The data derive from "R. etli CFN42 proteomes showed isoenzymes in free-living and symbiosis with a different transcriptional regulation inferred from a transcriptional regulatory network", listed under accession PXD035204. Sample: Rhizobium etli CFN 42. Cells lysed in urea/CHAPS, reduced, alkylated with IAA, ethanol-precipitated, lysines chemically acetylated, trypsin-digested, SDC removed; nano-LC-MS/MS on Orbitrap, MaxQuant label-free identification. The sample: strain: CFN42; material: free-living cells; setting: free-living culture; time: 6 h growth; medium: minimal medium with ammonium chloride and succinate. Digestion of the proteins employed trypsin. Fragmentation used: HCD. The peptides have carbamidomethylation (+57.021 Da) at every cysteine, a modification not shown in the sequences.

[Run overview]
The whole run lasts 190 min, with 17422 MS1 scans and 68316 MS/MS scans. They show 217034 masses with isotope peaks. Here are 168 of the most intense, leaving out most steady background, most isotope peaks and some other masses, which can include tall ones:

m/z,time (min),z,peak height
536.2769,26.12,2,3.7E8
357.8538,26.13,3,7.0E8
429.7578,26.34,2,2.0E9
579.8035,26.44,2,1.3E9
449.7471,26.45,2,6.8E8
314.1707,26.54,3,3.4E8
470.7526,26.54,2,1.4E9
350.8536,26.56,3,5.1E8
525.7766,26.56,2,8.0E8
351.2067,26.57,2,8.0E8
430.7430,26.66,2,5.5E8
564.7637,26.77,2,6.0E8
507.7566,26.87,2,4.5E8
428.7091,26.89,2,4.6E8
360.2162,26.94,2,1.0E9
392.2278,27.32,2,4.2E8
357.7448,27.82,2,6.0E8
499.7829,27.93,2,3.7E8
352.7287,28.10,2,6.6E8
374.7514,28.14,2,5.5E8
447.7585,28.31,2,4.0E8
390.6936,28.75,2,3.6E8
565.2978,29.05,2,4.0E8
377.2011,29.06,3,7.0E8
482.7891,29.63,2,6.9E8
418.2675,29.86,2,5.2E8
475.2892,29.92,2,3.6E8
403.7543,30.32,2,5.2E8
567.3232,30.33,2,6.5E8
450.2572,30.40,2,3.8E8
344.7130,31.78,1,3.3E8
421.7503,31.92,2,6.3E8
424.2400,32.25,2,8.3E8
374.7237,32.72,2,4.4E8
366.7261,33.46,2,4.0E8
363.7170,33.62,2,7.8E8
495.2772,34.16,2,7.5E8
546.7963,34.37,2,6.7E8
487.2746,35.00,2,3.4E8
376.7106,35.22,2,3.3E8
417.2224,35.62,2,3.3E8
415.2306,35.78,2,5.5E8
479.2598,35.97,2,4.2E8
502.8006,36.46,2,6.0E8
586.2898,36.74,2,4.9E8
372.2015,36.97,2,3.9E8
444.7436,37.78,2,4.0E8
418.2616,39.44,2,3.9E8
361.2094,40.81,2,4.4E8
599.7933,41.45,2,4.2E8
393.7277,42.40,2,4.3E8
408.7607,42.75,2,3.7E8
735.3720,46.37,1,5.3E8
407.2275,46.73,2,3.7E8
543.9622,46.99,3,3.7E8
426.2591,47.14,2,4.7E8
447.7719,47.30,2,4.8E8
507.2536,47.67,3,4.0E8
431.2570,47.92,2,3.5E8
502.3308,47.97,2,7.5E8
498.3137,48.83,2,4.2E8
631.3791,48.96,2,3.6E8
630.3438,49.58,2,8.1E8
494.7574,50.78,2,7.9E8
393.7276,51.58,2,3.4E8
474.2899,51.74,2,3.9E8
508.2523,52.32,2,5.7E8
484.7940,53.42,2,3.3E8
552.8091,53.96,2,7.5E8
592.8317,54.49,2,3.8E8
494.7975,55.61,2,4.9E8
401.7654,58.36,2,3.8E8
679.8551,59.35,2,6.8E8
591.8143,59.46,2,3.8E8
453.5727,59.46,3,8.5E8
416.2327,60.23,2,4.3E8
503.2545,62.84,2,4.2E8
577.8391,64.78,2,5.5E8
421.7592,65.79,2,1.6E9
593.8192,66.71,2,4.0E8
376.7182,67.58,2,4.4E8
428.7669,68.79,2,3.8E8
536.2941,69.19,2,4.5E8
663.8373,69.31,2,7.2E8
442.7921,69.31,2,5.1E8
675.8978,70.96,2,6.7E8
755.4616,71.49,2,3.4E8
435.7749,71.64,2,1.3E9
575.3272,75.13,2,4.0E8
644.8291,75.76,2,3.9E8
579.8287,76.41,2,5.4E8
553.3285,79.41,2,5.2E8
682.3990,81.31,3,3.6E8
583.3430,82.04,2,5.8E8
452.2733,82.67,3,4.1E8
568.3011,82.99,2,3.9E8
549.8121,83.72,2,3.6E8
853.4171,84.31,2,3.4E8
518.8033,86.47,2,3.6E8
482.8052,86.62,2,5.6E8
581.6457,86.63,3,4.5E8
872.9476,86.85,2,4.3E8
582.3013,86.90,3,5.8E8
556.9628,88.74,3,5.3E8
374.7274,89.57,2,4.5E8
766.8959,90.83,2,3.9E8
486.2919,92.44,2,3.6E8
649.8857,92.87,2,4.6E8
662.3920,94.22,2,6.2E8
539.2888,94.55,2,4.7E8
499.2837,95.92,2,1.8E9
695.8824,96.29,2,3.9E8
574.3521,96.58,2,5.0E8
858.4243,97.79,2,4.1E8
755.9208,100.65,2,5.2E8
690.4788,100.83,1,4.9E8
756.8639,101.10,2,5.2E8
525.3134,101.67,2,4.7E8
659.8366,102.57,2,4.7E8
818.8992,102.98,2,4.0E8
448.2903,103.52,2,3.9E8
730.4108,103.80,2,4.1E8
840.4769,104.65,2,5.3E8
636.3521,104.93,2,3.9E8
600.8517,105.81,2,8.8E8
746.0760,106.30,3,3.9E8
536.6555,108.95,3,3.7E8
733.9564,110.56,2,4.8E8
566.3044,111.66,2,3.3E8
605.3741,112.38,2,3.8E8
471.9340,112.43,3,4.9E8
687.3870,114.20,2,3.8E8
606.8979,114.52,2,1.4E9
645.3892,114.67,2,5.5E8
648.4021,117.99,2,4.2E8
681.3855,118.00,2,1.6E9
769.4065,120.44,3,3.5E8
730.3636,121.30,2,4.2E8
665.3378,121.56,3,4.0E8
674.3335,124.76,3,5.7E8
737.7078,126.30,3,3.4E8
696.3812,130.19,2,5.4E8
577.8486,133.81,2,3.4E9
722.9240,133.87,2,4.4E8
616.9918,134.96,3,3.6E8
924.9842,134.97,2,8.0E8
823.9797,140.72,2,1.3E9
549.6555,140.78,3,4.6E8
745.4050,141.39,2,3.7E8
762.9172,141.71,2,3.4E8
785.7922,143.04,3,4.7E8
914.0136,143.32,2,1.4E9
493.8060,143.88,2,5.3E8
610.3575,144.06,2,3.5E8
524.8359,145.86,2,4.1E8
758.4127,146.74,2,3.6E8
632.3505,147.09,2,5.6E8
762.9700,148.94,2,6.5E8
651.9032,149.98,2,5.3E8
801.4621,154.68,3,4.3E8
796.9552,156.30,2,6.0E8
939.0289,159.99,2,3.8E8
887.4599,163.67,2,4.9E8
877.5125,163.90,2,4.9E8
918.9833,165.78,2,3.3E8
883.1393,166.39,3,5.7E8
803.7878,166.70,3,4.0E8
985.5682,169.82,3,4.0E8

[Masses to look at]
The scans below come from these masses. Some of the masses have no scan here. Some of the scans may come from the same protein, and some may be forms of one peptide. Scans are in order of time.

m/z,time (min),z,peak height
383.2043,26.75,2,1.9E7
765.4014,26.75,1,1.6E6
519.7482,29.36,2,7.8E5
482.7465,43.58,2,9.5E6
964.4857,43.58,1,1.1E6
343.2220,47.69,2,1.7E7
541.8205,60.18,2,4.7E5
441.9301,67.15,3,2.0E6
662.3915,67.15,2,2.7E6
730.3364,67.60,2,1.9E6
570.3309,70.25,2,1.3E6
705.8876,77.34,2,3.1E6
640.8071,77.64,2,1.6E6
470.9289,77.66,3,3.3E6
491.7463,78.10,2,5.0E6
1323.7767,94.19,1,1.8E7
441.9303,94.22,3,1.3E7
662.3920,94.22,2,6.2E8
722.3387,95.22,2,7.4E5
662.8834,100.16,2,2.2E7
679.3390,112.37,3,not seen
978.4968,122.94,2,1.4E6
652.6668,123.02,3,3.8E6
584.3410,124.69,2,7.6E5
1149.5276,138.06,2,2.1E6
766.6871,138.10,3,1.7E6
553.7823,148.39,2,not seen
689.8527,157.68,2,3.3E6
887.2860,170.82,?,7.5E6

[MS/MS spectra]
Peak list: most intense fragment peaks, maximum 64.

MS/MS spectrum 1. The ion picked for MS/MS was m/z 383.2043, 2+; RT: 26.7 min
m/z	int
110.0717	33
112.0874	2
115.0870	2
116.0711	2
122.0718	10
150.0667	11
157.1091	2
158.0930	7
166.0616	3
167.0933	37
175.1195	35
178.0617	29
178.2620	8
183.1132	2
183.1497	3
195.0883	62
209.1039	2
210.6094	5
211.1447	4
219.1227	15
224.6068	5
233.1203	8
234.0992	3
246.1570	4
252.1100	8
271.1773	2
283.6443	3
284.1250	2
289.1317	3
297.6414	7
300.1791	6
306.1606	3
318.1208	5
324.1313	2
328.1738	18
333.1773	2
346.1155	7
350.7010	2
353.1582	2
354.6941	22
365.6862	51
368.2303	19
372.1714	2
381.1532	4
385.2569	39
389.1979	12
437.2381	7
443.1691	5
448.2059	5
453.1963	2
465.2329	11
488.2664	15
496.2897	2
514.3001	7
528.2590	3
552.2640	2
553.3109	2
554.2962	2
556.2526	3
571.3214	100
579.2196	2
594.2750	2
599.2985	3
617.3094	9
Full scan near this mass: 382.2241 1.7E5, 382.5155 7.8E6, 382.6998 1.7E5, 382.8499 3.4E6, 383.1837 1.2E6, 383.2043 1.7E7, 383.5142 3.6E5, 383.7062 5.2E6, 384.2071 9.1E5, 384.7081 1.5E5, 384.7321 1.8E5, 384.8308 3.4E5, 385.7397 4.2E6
Ions assigned: 175.1195 is y1+ +R | 385.2569 is y3+ +PL | 514.3001 is y4+ +E | 571.3214 is y5+ +G | 354.6941 is y6++ +H | 195.0883 is b2+ +GH | 252.1100 is b3+ +G | 381.1532 is b4+ +E | 157.1091 is y1-H2O+ | 158.0930 is y1-NH3+ | 271.1773 is y2-NH3+ | 368.2303 is y3-NH3+ | 496.2897 is y4-H2O+ | 553.3109 is y5-H2O+ | 554.2962 is y5-NH3+ | 234.0992 is b3-H2O+ | 167.0933 is a2+ | 353.1582 is a4+ | 183.1497 is internal-PL-CO | 211.1447 is internal-PL | 284.1250 is internal-GEP | 324.1313 is internal-HGE | 110.0717 is imm(H) | 112.0874 is imm(R-NH3)
Proposed peptide: GHGEPLR
Confidence: 99%
From: DNA topoisomerase 4 subunit A (parC, Q2KA34)
Probably co-isolated: RGNHEVMM[+15.9949]R (3+, m/z 382.52): 328.1738 is b3+ | 453.1963 is y3+ | 465.2329 is b4+ | 552.2640 is y4+ | 594.2750 is b5+

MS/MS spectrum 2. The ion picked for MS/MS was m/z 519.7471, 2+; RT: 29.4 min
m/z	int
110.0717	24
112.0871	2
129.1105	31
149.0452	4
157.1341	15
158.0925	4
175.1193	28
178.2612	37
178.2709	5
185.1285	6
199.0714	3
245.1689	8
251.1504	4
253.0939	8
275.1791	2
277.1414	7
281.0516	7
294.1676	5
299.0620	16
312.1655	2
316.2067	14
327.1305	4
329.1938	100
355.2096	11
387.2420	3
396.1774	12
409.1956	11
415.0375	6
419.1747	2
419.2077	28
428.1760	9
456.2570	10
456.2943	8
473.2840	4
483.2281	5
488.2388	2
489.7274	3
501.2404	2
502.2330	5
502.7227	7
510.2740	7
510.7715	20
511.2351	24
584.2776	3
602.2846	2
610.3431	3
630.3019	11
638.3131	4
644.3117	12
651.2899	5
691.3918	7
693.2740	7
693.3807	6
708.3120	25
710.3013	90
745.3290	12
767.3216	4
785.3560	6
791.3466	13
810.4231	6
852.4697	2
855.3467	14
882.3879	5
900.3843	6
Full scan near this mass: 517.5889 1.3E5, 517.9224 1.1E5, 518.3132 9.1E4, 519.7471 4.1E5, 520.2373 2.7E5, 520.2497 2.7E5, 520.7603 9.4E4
Ions assigned: 175.1193 is y1+ +R | 329.1938 is y3+ +GP | 630.3019 is y5+ +WD | 745.3290 is y6+ +D | 294.1676 is b2+ +HR | 409.1956 is b3+ +D | 710.3013 is b5+ +WD | 767.3216 is b6+ +G | 158.0925 is y1-NH3+ | 312.1655 is y3-NH3+ | 277.1414 is b2-NH3+ | 693.2740 is b5-NH3+ | 511.2351 is precursor-NH3++ | 110.0717 is imm(H) | 112.0871 is imm(R-NH3)
Proposed peptide: HRDWDGPR
Confidence: 98%
From: Hypothetical conserved protein (RHE_CH02686, Q2K6S9)

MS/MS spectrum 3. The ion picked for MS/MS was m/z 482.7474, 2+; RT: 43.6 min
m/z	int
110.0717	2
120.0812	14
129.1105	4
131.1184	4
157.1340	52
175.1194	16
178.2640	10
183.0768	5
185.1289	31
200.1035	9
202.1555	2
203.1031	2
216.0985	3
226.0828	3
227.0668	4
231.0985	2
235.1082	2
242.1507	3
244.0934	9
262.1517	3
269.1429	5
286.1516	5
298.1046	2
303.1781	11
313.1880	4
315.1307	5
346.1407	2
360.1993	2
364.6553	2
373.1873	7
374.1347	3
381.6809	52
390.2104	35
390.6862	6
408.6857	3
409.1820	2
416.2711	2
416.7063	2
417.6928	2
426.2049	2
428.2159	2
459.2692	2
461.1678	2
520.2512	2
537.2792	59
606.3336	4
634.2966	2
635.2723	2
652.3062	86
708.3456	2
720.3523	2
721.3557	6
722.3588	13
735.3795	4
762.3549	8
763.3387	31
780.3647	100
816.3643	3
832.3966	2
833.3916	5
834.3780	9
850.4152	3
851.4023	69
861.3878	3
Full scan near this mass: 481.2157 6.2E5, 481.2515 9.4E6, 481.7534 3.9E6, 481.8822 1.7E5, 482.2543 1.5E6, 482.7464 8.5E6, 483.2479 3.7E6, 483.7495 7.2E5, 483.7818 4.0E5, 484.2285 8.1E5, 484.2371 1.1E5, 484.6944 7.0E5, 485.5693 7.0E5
Ions assigned: 175.1194 is y1+ +R | 303.1781 is y2+ +Q | 390.2104 is y3+ +S | 537.2792 is y4+ +F | 269.1429 is y4++ | 652.3062 is y5+ +D | 780.3647 is y6+ +Q | 390.6862 is y6++ | 851.4023 is y7+ +A | 426.2049 is y7++ | 185.1289 is b2+ +LA | 313.1880 is b3+ +Q | 428.2159 is b4+ +D | 286.1516 is y2-NH3+ | 373.1873 is y3-NH3+ | 520.2512 is y4-NH3+ | 634.2966 is y5-H2O+ | 762.3549 is y6-H2O+ | 763.3387 is y6-NH3+ | 381.6809 is y6-H2O++ | 833.3916 is y7-H2O+ | 834.3780 is y7-NH3+ | 417.6928 is y7-NH3++ | 157.1340 is a2+ | 200.1035 is internal-AQ | 216.0985 is internal-SQ | 235.1082 is internal-FS | 244.0934 is internal-QD | 315.1307 is internal-AQD | 120.0812 is imm(F)
Proposed peptide: LAQDFSQR
Confidence: 99%
From: DNA topoisomerase 4 subunit A (parC, Q2KA34)

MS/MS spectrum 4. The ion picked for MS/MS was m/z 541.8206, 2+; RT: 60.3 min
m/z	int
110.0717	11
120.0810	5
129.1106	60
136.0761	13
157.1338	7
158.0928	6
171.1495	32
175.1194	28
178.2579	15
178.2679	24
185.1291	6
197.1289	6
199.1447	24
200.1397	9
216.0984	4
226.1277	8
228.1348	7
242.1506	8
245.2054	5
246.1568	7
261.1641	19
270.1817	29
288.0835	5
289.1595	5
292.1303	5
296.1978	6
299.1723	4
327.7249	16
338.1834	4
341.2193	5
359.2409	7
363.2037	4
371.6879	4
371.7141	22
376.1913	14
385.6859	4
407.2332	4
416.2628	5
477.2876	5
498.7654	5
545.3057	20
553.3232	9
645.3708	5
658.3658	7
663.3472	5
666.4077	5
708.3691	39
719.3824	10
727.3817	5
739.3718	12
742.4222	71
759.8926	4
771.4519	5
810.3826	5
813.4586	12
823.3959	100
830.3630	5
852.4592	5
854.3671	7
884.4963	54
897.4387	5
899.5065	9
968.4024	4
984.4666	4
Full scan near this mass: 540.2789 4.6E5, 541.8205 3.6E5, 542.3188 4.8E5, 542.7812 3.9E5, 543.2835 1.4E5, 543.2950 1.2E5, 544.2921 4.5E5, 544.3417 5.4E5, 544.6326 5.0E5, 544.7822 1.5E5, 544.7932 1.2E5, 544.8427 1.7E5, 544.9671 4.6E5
Ions assigned: 175.1194 is y1+ +R | 246.1568 is y2+ +A | 359.2409 is y3+ +L | 645.3708 is y6+ +ASQ | 742.4222 is y7+ +P | 371.7141 is y7++ | 813.4586 is y8+ +A | 407.2332 is y8++ | 884.4963 is y9+ +A | 199.1447 is b2+ +VV | 270.1817 is b3+ +A | 341.2193 is b4+ +A | 158.0928 is y1-NH3+ | 363.2037 is y7-NH3++ | 171.1495 is a2+ | 242.1506 is internal-VAA
Proposed peptide: VVAAPASQLAR
Confidence: 99%
From: Large ribosomal subunit protein uL10 (rplJ, Q2K9M6)

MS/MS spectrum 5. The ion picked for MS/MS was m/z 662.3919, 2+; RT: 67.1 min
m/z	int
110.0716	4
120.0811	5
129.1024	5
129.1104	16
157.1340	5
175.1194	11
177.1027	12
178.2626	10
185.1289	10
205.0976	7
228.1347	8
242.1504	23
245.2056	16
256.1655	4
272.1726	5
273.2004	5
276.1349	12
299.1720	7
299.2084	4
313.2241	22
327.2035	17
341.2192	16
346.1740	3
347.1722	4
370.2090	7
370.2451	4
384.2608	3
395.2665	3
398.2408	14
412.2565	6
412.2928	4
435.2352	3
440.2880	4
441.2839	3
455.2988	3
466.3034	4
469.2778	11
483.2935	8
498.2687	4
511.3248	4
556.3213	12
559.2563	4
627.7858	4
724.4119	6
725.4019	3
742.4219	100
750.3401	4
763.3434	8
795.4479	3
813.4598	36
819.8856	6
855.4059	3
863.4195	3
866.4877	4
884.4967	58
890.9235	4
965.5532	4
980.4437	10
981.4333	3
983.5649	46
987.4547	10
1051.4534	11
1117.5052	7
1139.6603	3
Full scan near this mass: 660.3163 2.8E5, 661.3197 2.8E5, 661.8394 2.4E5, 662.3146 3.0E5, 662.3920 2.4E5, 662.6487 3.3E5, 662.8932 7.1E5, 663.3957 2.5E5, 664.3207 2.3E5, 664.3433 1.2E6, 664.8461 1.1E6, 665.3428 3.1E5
Against scan 4, this peptide measures about 241.14 Da heavier. The peaks in common include scan 4's y1+, y7+, y8+ and y9+. Moved by the same mass: that scan's b2+ to 440.2880 (b5+ here), b3+ to 511.3248 (b6+ here).
Ions assigned: 175.1194 is y1+ +R | 742.4219 is y7+ | 813.4598 is y8+ +A | 884.4967 is y9+ +A | 983.5649 is y10+ +V | 1139.6603 is y12+ +GV | 185.1289 is b2+ +IA | 242.1504 is b3+ +G | 341.2192 is b4+ +V | 440.2880 is b5+ +V | 511.3248 is b6+ +A | 556.3213 is y5-H2O+ | 724.4119 is y7-H2O+ | 725.4019 is y7-NH3+ | 795.4479 is y8-H2O+ | 866.4877 is y9-H2O+ | 157.1340 is a2+ | 313.2241 is a4+ | 412.2928 is a5+ | 228.1347 is internal-AGV | 256.1655 is internal-GVV | 327.2035 is internal-AGVV
Proposed peptide: IAGVVAAPASQLAR
Confidence: 99%
From: Large ribosomal subunit protein uL10 (rplJ, Q2K9M6)
Probably co-isolated: GFAALGVDHHGNTGSEPYR (3+, m/z 662.31): 205.0976 is b2+ | 276.1349 is b3+ | 347.1722 is b4+ | 435.2352 is y3+ | 980.4437 is y9+ | 1117.5052 is y10+

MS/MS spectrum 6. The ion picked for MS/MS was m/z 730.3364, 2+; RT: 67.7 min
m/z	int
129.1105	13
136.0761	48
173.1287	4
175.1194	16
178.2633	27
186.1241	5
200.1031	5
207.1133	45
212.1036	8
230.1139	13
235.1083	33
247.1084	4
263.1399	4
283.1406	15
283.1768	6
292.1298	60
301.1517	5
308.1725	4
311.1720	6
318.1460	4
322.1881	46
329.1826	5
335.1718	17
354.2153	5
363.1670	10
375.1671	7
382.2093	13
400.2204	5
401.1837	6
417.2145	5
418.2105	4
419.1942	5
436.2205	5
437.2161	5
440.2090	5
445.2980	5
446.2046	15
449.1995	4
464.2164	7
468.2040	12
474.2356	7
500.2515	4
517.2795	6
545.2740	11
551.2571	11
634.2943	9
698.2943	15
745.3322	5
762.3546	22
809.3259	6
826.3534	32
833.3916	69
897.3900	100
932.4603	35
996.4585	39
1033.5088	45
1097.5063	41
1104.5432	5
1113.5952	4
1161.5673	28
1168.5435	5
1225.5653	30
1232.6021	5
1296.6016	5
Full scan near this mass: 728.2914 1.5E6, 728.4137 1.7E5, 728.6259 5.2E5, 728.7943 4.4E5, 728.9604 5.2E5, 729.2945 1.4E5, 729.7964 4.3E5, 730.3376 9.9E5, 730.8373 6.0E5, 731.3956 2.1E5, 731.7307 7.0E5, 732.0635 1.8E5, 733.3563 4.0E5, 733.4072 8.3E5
Ions assigned: 175.1194 is y1+ +R | 322.1881 is y2+ +F | 437.2161 is y3+ +D | 551.2571 is y4+ +N | 698.2943 is y5+ +M[+15.9949] | 826.3534 is y6+ +Q | 897.3900 is y7+ +A | 449.1995 is y7++ | 996.4585 is y8+ +V | 1097.5063 is y9+ +T | 1168.5435 is y10+ +A | 1225.5653 is y11+ +G | 1296.6016 is y12+ +A | 235.1083 is b2+ +YA | 292.1298 is b3+ +G | 363.1670 is b4+ +A | 464.2164 is b5+ +T | 634.2943 is y5-CH4SO+ | 762.3546 is y6-CH4SO+ | 809.3259 is y6-NH3+ | 833.3916 is y7-CH4SO+ | 932.4603 is y8-CH4SO+ | 1033.5088 is y9-CH4SO+ | 1104.5432 is y10-CH4SO+ | 1161.5673 is y11-CH4SO+ | 1232.6021 is y12-CH4SO+ | 446.2046 is b5-H2O+ | 545.2740 is b6-H2O+ | 207.1133 is a2+ | 335.1718 is a4+ | 436.2205 is a5+ | 200.1031 is internal-AQ | 212.1036 is internal-GAT-H2O | 230.1139 is internal-GAT | 301.1517 is internal-AGAT | 329.1826 is internal-GATV | 400.2204 is internal-TVAQ | 136.0761 is imm(Y)
Proposed peptide: YAGATVAQM[+15.9949]NDFR
Confidence: 99%
From: Large ribosomal subunit protein uL10 (rplJ, Q2K9M6)

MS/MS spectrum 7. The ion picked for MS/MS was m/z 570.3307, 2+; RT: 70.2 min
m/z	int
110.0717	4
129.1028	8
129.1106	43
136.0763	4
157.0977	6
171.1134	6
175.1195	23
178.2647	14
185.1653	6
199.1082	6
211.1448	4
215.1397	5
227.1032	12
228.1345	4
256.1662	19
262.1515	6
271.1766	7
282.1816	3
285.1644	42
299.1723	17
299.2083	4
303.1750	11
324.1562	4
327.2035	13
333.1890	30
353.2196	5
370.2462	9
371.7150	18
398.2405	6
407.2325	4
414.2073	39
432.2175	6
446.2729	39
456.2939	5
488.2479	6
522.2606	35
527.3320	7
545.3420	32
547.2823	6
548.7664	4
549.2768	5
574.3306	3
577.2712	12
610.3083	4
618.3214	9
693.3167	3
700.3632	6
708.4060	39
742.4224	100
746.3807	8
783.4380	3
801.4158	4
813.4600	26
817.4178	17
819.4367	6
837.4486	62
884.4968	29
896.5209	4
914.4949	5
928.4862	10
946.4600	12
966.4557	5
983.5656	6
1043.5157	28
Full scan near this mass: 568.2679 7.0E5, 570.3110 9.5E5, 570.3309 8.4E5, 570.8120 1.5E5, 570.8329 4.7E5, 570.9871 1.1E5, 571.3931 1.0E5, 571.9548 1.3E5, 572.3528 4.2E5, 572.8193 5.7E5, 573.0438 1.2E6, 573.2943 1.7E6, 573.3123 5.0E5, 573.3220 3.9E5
Relative to scan 4, this peptide measures about 57.02 Da heavier. Recurring here: scan 4's y1+, y7+, y7++, y8+, y8++ and y9+. Shifted by that mass: that scan's b2+ to 256.1662 (b3+ here), b3+ to 327.2035 (b4+ here), b4+ to 398.2405 (b5+ here).
Ions assigned: 175.1195 is y1+ +R | 574.3306 is y5+ | 742.4224 is y7+ +PA | 371.7150 is y7++ | 813.4600 is y8+ +A | 407.2325 is y8++ | 884.4968 is y9+ +A | 983.5656 is y10+ +V | 157.0977 is b2+ +GV | 256.1662 is b3+ +V | 327.2035 is b4+ +A | 398.2405 is b5+ +A | 129.1028 is a2+ | 299.2083 is a4+ | 370.2462 is a5+
Proposed peptide: GVVAAPASQLAR
Confidence: 98%
From: Large ribosomal subunit protein uL10 (rplJ, Q2K9M6)

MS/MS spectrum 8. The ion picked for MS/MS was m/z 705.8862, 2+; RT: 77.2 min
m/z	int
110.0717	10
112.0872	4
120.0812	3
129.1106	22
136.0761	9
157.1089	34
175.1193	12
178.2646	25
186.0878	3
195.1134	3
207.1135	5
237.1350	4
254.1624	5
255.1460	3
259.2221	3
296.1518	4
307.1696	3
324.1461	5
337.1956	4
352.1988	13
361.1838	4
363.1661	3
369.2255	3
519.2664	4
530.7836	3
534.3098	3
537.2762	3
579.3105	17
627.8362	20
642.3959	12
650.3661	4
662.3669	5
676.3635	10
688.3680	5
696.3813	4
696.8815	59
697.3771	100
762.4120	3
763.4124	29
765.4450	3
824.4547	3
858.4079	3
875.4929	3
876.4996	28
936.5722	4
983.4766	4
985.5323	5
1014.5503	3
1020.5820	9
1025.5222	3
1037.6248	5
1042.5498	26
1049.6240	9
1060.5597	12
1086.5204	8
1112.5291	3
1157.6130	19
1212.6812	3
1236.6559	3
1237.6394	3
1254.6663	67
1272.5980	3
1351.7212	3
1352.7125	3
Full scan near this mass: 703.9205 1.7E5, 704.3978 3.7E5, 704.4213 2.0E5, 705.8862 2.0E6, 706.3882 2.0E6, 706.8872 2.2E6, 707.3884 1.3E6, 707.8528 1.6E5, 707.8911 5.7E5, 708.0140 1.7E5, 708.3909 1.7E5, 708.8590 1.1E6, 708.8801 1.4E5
Ions assigned: 175.1193 is y1+ +R | 369.2255 is y3+ +PP | 1060.5597 is y10+ | 530.7836 is y10++ | 1157.6130 is y11+ +P | 579.3105 is y11++ | 1254.6663 is y12+ +P | 627.8362 is y12++ | 254.1624 is b2+ +RP | 765.4450 is b7+ | 985.5323 is b9+ +YG | 1042.5498 is b10+ +G | 1236.6559 is b12+ +PP | 157.1089 is y1-H2O+ | 255.1460 is y2-NH3+ | 352.1988 is y3-NH3+ | 1237.6394 is y12-NH3+ | 237.1350 is b2-NH3+ | 1025.5222 is b10-NH3+ | 1014.5503 is a10+ | 696.8815 is precursor-H2O++ | 697.3771 is precursor-NH3++ | 195.1134 is internal-PP | 112.0872 is imm(R-NH3) | 120.0812 is imm(F) | 136.0761 is imm(Y)
Proposed peptide: RPPPVAFYGGPPR
Confidence: 99%
From: Hypothetical conserved protein (RHE_CH02686, Q2K6S9)

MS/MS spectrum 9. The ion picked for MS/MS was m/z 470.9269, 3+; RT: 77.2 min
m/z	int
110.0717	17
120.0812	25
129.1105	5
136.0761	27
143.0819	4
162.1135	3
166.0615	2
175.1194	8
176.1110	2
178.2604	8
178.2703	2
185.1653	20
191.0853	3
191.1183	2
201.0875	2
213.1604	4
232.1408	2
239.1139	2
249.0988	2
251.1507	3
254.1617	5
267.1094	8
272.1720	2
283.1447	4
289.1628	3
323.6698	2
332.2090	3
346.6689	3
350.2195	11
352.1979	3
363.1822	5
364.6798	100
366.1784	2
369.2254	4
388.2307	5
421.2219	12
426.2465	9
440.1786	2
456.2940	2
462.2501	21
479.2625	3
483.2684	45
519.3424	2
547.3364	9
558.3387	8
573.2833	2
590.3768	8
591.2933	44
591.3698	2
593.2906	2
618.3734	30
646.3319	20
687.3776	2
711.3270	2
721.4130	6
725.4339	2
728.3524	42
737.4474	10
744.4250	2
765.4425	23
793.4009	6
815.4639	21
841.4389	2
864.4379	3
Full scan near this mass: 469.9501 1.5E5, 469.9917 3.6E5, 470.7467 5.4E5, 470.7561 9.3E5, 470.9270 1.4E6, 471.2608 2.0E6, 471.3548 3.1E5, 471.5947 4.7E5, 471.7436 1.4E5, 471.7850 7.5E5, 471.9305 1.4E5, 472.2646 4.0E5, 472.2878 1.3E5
Same neutral mass as scan 8, at another charge and at about the same time. Shared peaks include that scan's b2+, b7+, y1+ and y3+.
Ions assigned: 175.1194 is y1+ +R | 272.1720 is y2+ +P | 369.2254 is y3+ +P | 426.2465 is y4+ +G | 483.2684 is y5+ +G | 646.3319 is y6+ +Y | 323.6698 is y6++ | 793.4009 is y7+ +F | 864.4379 is y8+ +A | 254.1617 is b2+ +RP | 176.1110 is b3++ +P | 547.3364 is b5+ +PV | 618.3734 is b6+ +A | 765.4425 is b7+ +F | 352.1979 is y3-NH3+ | 519.3424 is a5+ | 590.3768 is a6+ | 737.4474 is a7+ | 120.0812 is imm(F) | 136.0761 is imm(Y)
Proposed peptide: RPPPVAFYGGPPR
Confidence: 99%
From: Hypothetical conserved protein (RHE_CH02686, Q2K6S9)

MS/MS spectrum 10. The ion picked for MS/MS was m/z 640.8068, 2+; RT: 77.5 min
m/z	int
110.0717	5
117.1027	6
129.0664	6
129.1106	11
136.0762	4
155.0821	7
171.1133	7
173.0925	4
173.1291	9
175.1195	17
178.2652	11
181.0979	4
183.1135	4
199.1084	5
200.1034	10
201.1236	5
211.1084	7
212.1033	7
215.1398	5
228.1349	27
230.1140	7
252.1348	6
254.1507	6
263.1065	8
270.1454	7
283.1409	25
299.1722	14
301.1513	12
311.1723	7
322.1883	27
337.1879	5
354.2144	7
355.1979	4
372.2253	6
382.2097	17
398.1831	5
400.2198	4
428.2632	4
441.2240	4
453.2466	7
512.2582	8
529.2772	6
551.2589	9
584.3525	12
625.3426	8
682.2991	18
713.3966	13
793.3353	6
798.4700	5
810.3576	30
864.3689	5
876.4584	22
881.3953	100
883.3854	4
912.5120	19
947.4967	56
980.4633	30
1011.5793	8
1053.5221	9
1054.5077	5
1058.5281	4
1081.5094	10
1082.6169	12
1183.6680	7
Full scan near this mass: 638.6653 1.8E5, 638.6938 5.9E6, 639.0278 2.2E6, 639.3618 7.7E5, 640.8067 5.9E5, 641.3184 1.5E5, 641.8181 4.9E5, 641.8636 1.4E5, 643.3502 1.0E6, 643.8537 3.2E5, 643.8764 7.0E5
Relative to scan 6, this peptide measures about 179.06 Da lighter. Shared peaks include scan 6's y1+, y2+ and y4+.
Ions assigned: 175.1195 is y1+ +R | 322.1883 is y2+ +F | 551.2589 is y4+ +ND | 682.2991 is y5+ +M | 810.3576 is y6+ +Q | 881.3953 is y7+ +A | 980.4633 is y8+ +V | 1081.5094 is y9+ +T | 129.0664 is b2+ +AG | 200.1034 is b3+ +A | 301.1513 is b4+ +T | 400.2198 is b5+ +V | 793.3353 is y6-NH3+ | 864.3689 is y7-NH3+ | 283.1409 is b4-H2O+ | 382.2097 is b5-H2O+ | 453.2466 is b6-H2O+ | 372.2253 is a5+ | 155.0821 is internal-AT-H2O | 171.1133 is internal-VA | 173.0925 is internal-AT | 173.1291 is internal-TV-CO | 183.1135 is internal-TV-H2O | 201.1236 is internal-TV | 212.1033 is internal-GAT-H2O | 230.1140 is internal-GAT | 299.1722 is internal-VAQ
Proposed peptide: AGATVAQMNDFR
Confidence: 99%
From: Large ribosomal subunit protein uL10 (rplJ, Q2K9M6)

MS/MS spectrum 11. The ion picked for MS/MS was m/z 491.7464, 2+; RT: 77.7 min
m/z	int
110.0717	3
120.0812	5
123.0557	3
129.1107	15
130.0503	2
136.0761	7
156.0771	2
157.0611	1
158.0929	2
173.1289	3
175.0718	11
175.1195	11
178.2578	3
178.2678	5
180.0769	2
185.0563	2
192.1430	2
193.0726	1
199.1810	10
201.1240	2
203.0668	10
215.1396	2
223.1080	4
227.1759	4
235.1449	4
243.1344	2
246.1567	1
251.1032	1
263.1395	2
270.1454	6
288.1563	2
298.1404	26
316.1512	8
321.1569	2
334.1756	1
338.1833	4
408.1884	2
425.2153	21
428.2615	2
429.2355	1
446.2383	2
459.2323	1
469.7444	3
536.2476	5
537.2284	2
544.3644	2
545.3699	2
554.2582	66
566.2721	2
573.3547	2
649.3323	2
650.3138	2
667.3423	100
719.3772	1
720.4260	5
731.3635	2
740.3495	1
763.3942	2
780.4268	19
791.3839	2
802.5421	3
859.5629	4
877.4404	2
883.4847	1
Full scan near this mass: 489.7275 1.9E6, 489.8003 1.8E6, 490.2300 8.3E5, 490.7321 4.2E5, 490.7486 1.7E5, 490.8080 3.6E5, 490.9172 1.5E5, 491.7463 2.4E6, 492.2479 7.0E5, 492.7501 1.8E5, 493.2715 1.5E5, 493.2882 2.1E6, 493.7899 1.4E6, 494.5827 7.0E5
Ions assigned: 175.1195 is y1+ +R | 338.1833 is y2+ +Y | 425.2153 is y3+ +S | 554.2582 is y4+ +E | 667.3423 is y5+ +I | 334.1756 is y5++ | 780.4268 is y6+ +I | 203.0668 is b2+ +DS | 316.1512 is b3+ +I | 429.2355 is b4+ +I | 158.0929 is y1-NH3+ | 321.1569 is y2-NH3+ | 408.1884 is y3-NH3+ | 536.2476 is y4-H2O+ | 537.2284 is y4-NH3+ | 649.3323 is y5-H2O+ | 650.3138 is y5-NH3+ | 763.3942 is y6-NH3+ | 185.0563 is b2-H2O+ | 298.1404 is b3-H2O+ | 175.0718 is a2+ | 288.1563 is a3+ | 173.1289 is internal-SI-CO | 199.1810 is internal-II-CO | 201.1240 is internal-SI | 215.1396 is internal-IE-CO | 223.1080 is internal-SY-CO | 227.1759 is internal-II | 243.1344 is internal-IE | 251.1032 is internal-SY | 136.0761 is imm(Y)
Proposed peptide: DSIIESYR
Confidence: 99%
From: DNA topoisomerase 4 subunit A (parC, Q2KA34)

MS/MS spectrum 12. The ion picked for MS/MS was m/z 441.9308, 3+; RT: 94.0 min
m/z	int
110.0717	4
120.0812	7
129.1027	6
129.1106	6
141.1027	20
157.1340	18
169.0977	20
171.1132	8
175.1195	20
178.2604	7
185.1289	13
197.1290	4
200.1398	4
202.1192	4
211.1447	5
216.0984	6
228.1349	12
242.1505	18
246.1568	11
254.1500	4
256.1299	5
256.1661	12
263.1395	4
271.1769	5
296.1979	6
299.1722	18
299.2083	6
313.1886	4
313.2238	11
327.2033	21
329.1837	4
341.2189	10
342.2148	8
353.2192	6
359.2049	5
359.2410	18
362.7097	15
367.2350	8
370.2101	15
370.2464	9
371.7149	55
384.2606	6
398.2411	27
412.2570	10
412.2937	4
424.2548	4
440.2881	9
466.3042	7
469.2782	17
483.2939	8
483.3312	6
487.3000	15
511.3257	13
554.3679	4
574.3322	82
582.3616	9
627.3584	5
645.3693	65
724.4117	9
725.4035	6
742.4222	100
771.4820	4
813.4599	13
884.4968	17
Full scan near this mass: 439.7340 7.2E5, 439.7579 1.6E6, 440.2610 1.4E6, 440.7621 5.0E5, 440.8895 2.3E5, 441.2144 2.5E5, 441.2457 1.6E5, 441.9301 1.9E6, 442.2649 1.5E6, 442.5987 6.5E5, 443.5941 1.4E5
The same neutral mass as scan 5, at another charge, but 27 min later. Shared peaks include that scan's b3+, b4+, b5+, b6+, y1+, y7+, y8+ and y9+.
Ions assigned: 175.1195 is y1+ +R | 246.1568 is y2+ +A | 359.2410 is y3+ +L | 487.3000 is y4+ +Q | 574.3322 is y5+ +S | 645.3693 is y6+ +A | 742.4222 is y7+ +P | 371.7149 is y7++ | 813.4599 is y8+ +A | 884.4968 is y9+ +A | 185.1289 is b2+ +IA | 242.1505 is b3+ +G | 341.2189 is b4+ +V | 440.2881 is b5+ +V | 511.3257 is b6+ +A | 582.3616 is b7+ +A | 342.2148 is y3-NH3+ | 627.3584 is y6-H2O+ | 724.4117 is y7-H2O+ | 362.7097 is y7-H2O++ | 157.1340 is a2+ | 313.2238 is a4+ | 412.2937 is a5+ | 483.3312 is a6+ | 554.3679 is a7+ | 141.1027 is internal-AP-CO | 169.0977 is internal-AP | 171.1132 is internal-VA | 216.0984 is internal-SQ | 228.1349 is internal-AGV | 256.1299 is internal-PAS | 256.1661 is internal-GVV | 313.1886 is internal-QLA | 327.2033 is internal-AGVV | 329.1837 is internal-SQL
Proposed peptide: IAGVVAAPASQLAR
Confidence: 99%
From: Large ribosomal subunit protein uL10 (rplJ, Q2K9M6)

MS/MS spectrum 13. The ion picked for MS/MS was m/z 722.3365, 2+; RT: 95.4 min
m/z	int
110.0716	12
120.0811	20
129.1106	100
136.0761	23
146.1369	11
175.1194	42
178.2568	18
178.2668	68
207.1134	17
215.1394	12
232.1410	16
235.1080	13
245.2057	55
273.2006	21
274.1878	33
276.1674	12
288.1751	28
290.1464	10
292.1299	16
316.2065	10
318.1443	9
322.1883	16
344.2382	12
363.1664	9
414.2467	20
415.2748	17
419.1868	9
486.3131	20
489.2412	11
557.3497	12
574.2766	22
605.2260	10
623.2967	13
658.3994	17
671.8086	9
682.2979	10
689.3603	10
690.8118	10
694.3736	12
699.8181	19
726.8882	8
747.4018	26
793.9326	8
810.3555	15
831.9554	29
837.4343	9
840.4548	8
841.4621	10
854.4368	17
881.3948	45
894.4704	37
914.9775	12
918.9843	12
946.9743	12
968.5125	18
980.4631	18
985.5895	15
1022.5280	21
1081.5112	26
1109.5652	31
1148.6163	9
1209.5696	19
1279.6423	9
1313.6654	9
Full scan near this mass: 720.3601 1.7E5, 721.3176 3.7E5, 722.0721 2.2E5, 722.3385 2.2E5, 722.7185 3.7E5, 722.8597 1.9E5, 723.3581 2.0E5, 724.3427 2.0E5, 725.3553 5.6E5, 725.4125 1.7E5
Compared with scan 6, the neutral mass is about 16.00 Da lighter. Recurring here: scan 6's b2+, b3+, b4+, y1+ and y2+. Shifted by that mass: scan 6's y5+ to 682.2979, y6+ to 810.3555, y7+ to 881.3948, y8+ to 980.4631, y9+ to 1081.5112.
Ions assigned: 175.1194 is y1+ +R | 322.1883 is y2+ +F | 682.2979 is y5+ +MND | 810.3555 is y6+ +Q | 881.3948 is y7+ +A | 980.4631 is y8+ +V | 1081.5112 is y9+ +T | 1209.5696 is y11+ +GA | 235.1080 is b2+ +YA | 292.1299 is b3+ +G | 363.1664 is b4+ +A | 207.1134 is a2+ | 120.0811 is imm(F) | 136.0761 is imm(Y)
Proposed peptide: YAGATVAQMNDFR
Confidence: 99%
From: Large ribosomal subunit protein uL10 (rplJ, Q2K9M6)

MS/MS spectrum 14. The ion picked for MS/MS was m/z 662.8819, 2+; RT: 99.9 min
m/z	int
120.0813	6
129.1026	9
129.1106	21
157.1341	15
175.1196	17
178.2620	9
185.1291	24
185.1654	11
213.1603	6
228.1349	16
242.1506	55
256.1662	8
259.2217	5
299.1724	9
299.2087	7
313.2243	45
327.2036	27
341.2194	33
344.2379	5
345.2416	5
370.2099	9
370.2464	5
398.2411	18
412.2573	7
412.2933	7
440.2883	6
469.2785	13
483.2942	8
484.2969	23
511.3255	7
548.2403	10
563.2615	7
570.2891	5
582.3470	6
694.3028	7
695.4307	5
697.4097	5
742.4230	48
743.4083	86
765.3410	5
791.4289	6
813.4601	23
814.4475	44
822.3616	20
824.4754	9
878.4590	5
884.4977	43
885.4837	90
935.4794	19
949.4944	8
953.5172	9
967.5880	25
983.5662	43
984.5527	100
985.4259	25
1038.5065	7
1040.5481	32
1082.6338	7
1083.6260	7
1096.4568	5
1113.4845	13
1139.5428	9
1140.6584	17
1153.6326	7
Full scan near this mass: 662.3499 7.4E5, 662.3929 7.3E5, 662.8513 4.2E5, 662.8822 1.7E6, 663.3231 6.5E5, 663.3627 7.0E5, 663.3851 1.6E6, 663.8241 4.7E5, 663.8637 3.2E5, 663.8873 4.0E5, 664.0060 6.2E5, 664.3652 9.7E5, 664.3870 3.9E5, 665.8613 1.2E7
Relative to scan 12, the neutral mass is about 0.98 Da heavier. Recurring here: that scan's b2+, b3+, b4+, b5+, b6+ and y1+. Shifted by that mass: scan 12's y7+ to 743.4083, y8+ to 814.4475, y9+ to 885.4837.
Ions assigned: 175.1196 is y1+ +R | 743.4083 is y7+ | 814.4475 is y8+ +A | 885.4837 is y9+ +A | 984.5527 is y10+ +V | 1083.6260 is y11+ +V | 185.1291 is b2+ +IA | 242.1506 is b3+ +G | 341.2194 is b4+ +V | 440.2883 is b5+ +V | 511.3255 is b6+ +A | 949.4944 is b11-NH3+ | 157.1341 is a2+ | 313.2243 is a4+ | 412.2933 is a5+ | 228.1349 is internal-AGV | 256.1662 is internal-GVV | 327.2036 is internal-AGVV
Proposed peptide: IAGVVAAPASQ[+0.9840]LAR
Confidence: 90%
From: Large ribosomal subunit protein uL10 (rplJ, Q2K9M6)

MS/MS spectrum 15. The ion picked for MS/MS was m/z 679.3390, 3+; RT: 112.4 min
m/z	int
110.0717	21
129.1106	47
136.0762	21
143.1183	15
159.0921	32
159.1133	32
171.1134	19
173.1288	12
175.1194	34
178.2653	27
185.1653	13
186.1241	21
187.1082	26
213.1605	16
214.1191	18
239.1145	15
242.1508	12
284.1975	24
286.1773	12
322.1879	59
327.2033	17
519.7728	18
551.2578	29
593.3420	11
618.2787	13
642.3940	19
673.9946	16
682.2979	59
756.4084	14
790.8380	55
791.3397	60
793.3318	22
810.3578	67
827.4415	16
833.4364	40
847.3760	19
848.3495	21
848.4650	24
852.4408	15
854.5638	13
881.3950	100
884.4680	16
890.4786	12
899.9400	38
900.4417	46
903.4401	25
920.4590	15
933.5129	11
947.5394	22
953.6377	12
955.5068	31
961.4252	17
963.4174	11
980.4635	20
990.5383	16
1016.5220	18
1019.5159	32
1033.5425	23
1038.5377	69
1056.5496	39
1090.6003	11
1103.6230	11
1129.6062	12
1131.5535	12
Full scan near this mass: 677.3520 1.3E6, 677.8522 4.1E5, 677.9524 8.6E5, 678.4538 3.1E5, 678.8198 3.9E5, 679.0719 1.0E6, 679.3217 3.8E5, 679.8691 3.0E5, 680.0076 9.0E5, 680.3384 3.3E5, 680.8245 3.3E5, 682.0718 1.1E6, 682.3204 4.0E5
Compared with scan 13, the neutral mass is about 592.34 Da heavier. Shared peaks include scan 13's y1+, y2+, y5+, y6+, y7+ and y8+. Moved by the same mass: scan 13's b2+ to 827.4415 (b8+ here), b3+ to 884.4680 (b9+ here), b4+ to 955.5068 (b10+ here).
Ions assigned: 175.1194 is y1+ +R | 322.1879 is y2+ +F | 551.2578 is y4+ +ND | 682.2979 is y5+ +M | 810.3578 is y6+ +Q | 881.3950 is y7+ +A | 980.4635 is y8+ +V | 187.1082 is b2+ +SV | 286.1773 is b3+ +V | 593.3420 is b6+ +VAH | 756.4084 is b7+ +Y | 827.4415 is b8+ +A | 884.4680 is b9+ +G | 955.5068 is b10+ +A | 1056.5496 is b11+ +T | 793.3318 is y6-NH3+ | 1038.5377 is b11-H2O+ | 519.7728 is b11-H2O++ | 159.1133 is a2+ | 143.1183 is internal-VA-CO | 171.1134 is internal-VA | 110.0717 is imm(H) | 136.0762 is imm(Y)
Proposed peptide: SVVVAHYAGATVAQMNDFR
Confidence: 99%
From: Large ribosomal subunit protein uL10 (rplJ, Q2K9M6)

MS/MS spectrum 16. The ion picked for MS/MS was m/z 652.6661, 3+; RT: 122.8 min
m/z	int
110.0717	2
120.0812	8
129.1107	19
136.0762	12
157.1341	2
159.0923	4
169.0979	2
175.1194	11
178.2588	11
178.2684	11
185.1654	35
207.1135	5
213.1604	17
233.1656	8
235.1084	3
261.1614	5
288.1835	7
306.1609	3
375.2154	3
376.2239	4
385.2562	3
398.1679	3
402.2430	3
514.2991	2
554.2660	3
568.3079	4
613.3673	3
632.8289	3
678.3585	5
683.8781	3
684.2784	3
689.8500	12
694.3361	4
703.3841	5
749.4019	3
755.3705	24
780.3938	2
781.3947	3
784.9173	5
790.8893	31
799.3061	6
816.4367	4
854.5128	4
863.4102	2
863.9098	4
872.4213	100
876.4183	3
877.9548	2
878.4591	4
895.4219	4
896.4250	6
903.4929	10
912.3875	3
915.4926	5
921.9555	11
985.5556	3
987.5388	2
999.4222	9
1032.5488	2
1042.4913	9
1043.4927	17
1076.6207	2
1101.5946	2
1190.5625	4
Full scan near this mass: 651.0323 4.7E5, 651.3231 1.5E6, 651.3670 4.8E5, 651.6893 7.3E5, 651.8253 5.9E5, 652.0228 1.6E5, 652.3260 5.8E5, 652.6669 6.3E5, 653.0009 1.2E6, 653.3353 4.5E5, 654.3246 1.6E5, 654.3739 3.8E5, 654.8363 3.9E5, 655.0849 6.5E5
Ions assigned: 175.1194 is y1+ +R | 678.3585 is y6+ | 568.3079 is y10++ | 632.8289 is y11++ +E | 689.8500 is y12++ +N | 755.3705 is y13++ +M | 790.8893 is y14++ +A | 872.4213 is y15++ +Y | 921.9555 is y16++ +V | 213.1604 is b2+ +IV | 376.2239 is b3+ +Y | 375.2154 is y3-H2O+ | 987.5388 is y9-NH3+ | 863.4102 is y15-H2O++ | 863.9098 is y15-NH3++ | 185.1654 is a2+ | 207.1135 is internal-YA-CO | 235.1084 is internal-YA | 120.0812 is imm(F) | 136.0762 is imm(Y)
Proposed peptide: IVYAMNEMGLRPTSAFR
Confidence: 99%
From: DNA topoisomerase 4 subunit A (parC, Q2KA34)

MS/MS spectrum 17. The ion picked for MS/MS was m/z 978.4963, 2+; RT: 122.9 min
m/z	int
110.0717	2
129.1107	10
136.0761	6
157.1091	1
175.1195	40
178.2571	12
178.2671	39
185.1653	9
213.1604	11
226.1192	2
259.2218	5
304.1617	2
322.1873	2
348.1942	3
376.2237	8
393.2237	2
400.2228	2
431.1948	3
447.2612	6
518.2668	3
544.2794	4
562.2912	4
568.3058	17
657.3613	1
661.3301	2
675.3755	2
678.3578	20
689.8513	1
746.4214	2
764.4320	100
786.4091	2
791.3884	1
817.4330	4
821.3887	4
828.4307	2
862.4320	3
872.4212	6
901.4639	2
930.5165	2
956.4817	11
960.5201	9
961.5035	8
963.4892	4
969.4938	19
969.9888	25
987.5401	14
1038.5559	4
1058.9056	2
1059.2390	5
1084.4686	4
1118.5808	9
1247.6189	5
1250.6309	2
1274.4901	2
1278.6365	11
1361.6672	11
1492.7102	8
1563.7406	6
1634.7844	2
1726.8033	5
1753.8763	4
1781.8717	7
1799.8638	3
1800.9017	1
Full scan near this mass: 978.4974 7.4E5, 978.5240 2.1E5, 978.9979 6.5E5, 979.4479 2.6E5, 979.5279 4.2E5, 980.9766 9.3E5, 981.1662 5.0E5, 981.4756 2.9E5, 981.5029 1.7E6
Same neutral mass as scan 16, at another charge and at about the same time. Shared peaks include scan 16's b2+, b3+, y1+, y6+, y10++, y12++ and y15++.
Ions assigned: 175.1195 is y1+ +R | 322.1873 is y2+ +F | 393.2237 is y3+ +A | 678.3578 is y6+ +PTS | 568.3058 is y10++ | 689.8513 is y12++ +NE | 872.4212 is y15++ +YAM | 213.1604 is b2+ +IV | 376.2237 is b3+ +Y | 447.2612 is b4+ +A | 821.3887 is b7+ +MNE | 1278.6365 is b11+ | 1781.8717 is b16+ | 157.1091 is y1-H2O+ | 661.3301 is y6-NH3+ | 817.4330 is y7-NH3+ | 930.5165 is y8-NH3+ | 987.5401 is y9-NH3+ | 1118.5808 is y10-NH3+ | 1247.6189 is y11-NH3+ | 1361.6672 is y12-NH3+ | 1492.7102 is y13-NH3+ | 1726.8033 is y15-NH3+ | 185.1653 is a2+ | 1753.8763 is a16+ | 969.4938 is precursor-H2O++ | 969.9888 is precursor-NH3++ | 431.1948 is internal-EMGL | 136.0761 is imm(Y)
Proposed peptide: IVYAMNEMGLRPTSAFR
Confidence: 99%
From: DNA topoisomerase 4 subunit A (parC, Q2KA34)

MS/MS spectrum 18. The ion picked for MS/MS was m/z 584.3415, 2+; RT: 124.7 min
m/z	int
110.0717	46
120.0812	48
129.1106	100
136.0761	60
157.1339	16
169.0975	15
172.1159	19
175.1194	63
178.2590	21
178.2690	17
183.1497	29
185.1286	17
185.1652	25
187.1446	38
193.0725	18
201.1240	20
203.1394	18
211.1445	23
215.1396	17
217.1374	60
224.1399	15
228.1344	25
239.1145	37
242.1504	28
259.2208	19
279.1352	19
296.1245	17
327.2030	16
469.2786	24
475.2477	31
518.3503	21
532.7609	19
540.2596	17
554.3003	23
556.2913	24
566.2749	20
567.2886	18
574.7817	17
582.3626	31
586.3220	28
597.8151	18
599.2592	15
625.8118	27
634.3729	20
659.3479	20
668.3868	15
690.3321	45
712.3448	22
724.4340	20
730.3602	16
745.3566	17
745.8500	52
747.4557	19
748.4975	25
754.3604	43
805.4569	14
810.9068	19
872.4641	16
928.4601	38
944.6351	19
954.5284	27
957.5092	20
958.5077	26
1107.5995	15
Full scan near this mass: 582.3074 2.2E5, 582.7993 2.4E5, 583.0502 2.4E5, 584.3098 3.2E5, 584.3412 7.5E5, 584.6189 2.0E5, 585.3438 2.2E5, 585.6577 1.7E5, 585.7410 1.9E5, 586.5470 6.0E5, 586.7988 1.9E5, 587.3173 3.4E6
Ions assigned: 203.1394 is y2+ +LA | 586.3220 is y6+ | 185.1286 is b2+ +IA | 242.1504 is b3+ +G | 582.3626 is b7+ | 224.1399 is b3-H2O+ | 157.1339 is a2+
Proposed peptide: IAGVVAAPASQLA
Confidence: 35%
From: Large ribosomal subunit protein uL10 (rplJ, Q2K9M6), if the peptide is right

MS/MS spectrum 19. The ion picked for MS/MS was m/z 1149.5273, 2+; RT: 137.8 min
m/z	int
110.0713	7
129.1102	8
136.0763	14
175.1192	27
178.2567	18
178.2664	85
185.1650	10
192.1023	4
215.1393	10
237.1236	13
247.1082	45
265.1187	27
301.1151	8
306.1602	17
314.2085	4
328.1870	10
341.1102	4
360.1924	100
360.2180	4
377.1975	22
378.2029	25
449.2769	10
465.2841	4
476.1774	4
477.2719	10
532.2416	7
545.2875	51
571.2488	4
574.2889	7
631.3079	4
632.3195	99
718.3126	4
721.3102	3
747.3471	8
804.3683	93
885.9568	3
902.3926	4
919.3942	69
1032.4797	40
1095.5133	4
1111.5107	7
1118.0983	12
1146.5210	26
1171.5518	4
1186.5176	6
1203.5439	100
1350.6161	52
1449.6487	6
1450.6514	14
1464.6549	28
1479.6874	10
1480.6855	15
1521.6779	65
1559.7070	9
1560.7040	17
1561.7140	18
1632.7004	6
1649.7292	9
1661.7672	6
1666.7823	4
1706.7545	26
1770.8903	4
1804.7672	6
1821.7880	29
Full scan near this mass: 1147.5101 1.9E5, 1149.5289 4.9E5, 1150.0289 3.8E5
Ions assigned: 175.1192 is y1+ +R | 306.1602 is y2+ +M | 377.1975 is y3+ +A | 545.2875 is y5+ +PA | 632.3195 is y6+ +S | 747.3471 is y7+ +D | 804.3683 is y8+ +G | 919.3942 is y9+ +D | 1032.4797 is y10+ +I | 1146.5210 is y11+ +N | 1203.5439 is y12+ +G | 1350.6161 is y13+ +F | 1464.6549 is y14+ +N | 1521.6779 is y15+ +G | 1649.7292 is y16+ +Q | 1706.7545 is y17+ +G | 1821.7880 is y18+ +N[+0.9840] | 265.1187 is b2+ +YT | 378.2029 is b3+ +L | 477.2719 is b4+ +V | 1095.5133 is b10+ | 1186.5176 is y12-NH3+ | 1632.7004 is y16-NH3+ | 1804.7672 is y18-NH3+ | 902.3926 is y18-H2O++ | 247.1082 is b2-H2O+ | 360.1924 is b3-H2O+ | 574.2889 is b5-H2O+ | 631.3079 is b6-H2O+ | 237.1236 is a2+ | 449.2769 is a4+ | 215.1393 is internal-TL | 301.1151 is internal-N[+0.9840]GQ | 314.2085 is internal-TLV | 328.1870 is internal-LVN[+0.9840] | 136.0763 is imm(Y)
Proposed peptide: YTLVN[+0.9840]GQGNFGNIDGDSPAAMR
Confidence: 99%
From: DNA topoisomerase 4 subunit A (parC, Q2KA34)

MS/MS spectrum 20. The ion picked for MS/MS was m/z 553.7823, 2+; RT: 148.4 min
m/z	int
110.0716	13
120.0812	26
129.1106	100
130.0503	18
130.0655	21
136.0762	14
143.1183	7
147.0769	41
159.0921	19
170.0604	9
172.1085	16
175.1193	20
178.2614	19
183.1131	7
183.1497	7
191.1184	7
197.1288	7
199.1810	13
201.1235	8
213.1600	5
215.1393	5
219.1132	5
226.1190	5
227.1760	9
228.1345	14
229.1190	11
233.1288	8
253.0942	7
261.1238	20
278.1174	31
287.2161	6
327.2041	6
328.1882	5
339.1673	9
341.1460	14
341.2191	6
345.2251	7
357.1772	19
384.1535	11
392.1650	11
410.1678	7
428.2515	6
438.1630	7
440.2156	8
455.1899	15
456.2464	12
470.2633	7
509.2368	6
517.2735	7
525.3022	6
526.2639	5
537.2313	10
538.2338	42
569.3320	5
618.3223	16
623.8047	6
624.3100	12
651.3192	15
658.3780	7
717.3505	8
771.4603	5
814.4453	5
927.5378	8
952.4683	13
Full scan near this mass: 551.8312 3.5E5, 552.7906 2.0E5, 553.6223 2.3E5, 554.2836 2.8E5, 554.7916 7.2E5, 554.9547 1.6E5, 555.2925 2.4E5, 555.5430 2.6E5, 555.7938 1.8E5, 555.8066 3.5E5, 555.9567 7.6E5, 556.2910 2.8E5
Ions assigned: 147.0769 is y1+ +Q | 278.1174 is y2+ +M | 538.2338 is y4+ +PY | 651.3192 is y5+ +L | 228.1345 is b3+ +GAV | 357.1772 is b4+ +E | 456.2464 is b5+ +V | 569.3320 is b6+ +L | 130.0503 is y1-NH3+ | 339.1673 is b4-H2O+ | 428.2515 is a5+ | 328.1882 is internal-VEV | 392.1650 is internal-PYM | 136.0762 is imm(Y)
Proposed peptide: GAVEVLPYMQ
Confidence: 99%
From: Transporter protein, TerC family (RHE_CH02154, Q2K899)

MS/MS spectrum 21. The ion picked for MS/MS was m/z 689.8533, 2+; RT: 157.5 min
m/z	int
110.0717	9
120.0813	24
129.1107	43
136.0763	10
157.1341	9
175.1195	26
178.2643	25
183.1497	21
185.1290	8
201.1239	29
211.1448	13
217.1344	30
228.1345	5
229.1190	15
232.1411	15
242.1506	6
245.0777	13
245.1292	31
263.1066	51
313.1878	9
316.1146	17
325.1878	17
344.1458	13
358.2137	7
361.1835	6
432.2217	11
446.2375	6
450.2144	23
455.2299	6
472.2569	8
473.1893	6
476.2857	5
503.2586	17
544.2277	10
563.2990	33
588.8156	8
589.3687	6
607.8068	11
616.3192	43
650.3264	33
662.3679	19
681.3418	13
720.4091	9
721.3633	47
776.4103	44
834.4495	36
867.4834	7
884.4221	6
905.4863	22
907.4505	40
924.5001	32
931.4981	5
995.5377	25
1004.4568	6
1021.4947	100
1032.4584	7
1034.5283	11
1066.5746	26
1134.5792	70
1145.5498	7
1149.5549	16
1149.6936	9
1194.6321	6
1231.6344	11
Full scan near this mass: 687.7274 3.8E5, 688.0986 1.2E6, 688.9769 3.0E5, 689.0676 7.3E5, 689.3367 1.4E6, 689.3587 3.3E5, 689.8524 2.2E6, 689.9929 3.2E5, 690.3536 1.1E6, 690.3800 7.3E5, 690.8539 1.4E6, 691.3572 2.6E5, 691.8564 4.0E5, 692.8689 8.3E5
Ions assigned: 175.1195 is y1+ +R | 232.1411 is y2+ +G | 450.2144 is y4+ +SM | 563.2990 is y5+ +L | 662.3679 is y6+ +V | 776.4103 is y7+ +N | 907.4505 is y8+ +M | 1021.4947 is y9+ +N | 1134.5792 is y10+ +L | 1231.6344 is y11+ +P | 616.3192 is y11++ | 245.1292 is b2+ +FP | 358.2137 is b3+ +L | 472.2569 is b4+ +N | 607.8068 is y11-NH3++ | 455.2299 is b4-NH3+ | 217.1344 is a2+ | 681.3418 is precursor-NH3++ | 183.1497 is internal-PL-CO | 201.1239 is internal-LS | 211.1448 is internal-PL | 228.1345 is internal-LN | 325.1878 is internal-PLN | 120.0813 is imm(F)
Proposed peptide: FPLNMNVLSMGR
Confidence: 99%
From: DNA topoisomerase 4 subunit A (parC, Q2KA34)

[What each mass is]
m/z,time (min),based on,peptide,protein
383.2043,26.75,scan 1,GHGEPLR,parC
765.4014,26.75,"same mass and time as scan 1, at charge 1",GHGEPLR,parC
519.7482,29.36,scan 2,HRDWDGPR,Hypothetical conserved protein (Q2K6S9)
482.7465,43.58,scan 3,LAQDFSQR,parC
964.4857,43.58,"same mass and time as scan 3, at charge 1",LAQDFSQR,parC
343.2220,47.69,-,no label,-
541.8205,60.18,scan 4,VVAAPASQLAR,rplJ
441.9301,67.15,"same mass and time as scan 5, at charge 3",IAGVVAAPASQLAR,rplJ
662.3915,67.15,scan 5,IAGVVAAPASQLAR,rplJ
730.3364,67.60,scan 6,YAGATVAQM[+15.9949]NDFR,rplJ
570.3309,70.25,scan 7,GVVAAPASQLAR,rplJ
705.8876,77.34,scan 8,RPPPVAFYGGPPR,Hypothetical conserved protein (Q2K6S9)
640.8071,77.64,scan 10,AGATVAQMNDFR,rplJ
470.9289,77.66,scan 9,RPPPVAFYGGPPR,Hypothetical conserved protein (Q2K6S9)
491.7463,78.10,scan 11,DSIIESYR,parC
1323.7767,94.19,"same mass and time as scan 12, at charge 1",IAGVVAAPASQLAR,rplJ
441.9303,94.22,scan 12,IAGVVAAPASQLAR,rplJ
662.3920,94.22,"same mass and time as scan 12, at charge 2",IAGVVAAPASQLAR,rplJ
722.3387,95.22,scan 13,YAGATVAQMNDFR,rplJ
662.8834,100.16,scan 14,IAGVVAAPASQ[+0.9840]LAR,rplJ
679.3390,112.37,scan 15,SVVVAHYAGATVAQMNDFR,rplJ
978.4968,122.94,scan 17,IVYAMNEMGLRPTSAFR,parC
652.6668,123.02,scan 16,IVYAMNEMGLRPTSAFR,parC
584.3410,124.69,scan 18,IAGVVAAPASQLA (only a guess),"rplJ, if the peptide is right"
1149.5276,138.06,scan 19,YTLVN[+0.9840]GQGNFGNIDGDSPAAMR,parC
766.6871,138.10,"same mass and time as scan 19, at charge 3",YTLVN[+0.9840]GQGNFGNIDGDSPAAMR,parC
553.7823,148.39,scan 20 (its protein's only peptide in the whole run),GAVEVLPYMQ,"Transporter protein, TerC family (Q2K899) (rests on one peptide)"
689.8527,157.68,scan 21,FPLNMNVLSMGR,parC
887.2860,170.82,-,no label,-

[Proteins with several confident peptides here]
- Scans 1, 3, 11, 16, 17, 19 and 21: 6 peptides of DNA topoisomerase 4 subunit A (parC, Q2KA34). These scans cover residues 56-72, 100-129, 236-243, 338-349 and 584-590 of its 751 residues.
- Scans 2, 8 and 9: 2 peptides of Hypothetical conserved protein (RHE_CH02686, Q2K6S9). These scans cover residues 59-71 and 78-85 of its 102 residues.
- Scans 4, 5, 6, 7, 10, 12, 13, 14 and 15: 6 peptides of Large ribosomal subunit protein uL10 (rplJ, Q2K9M6). These scans cover residues 22-40 and 147-160 of its 172 residues. Scan 18 may belong here too.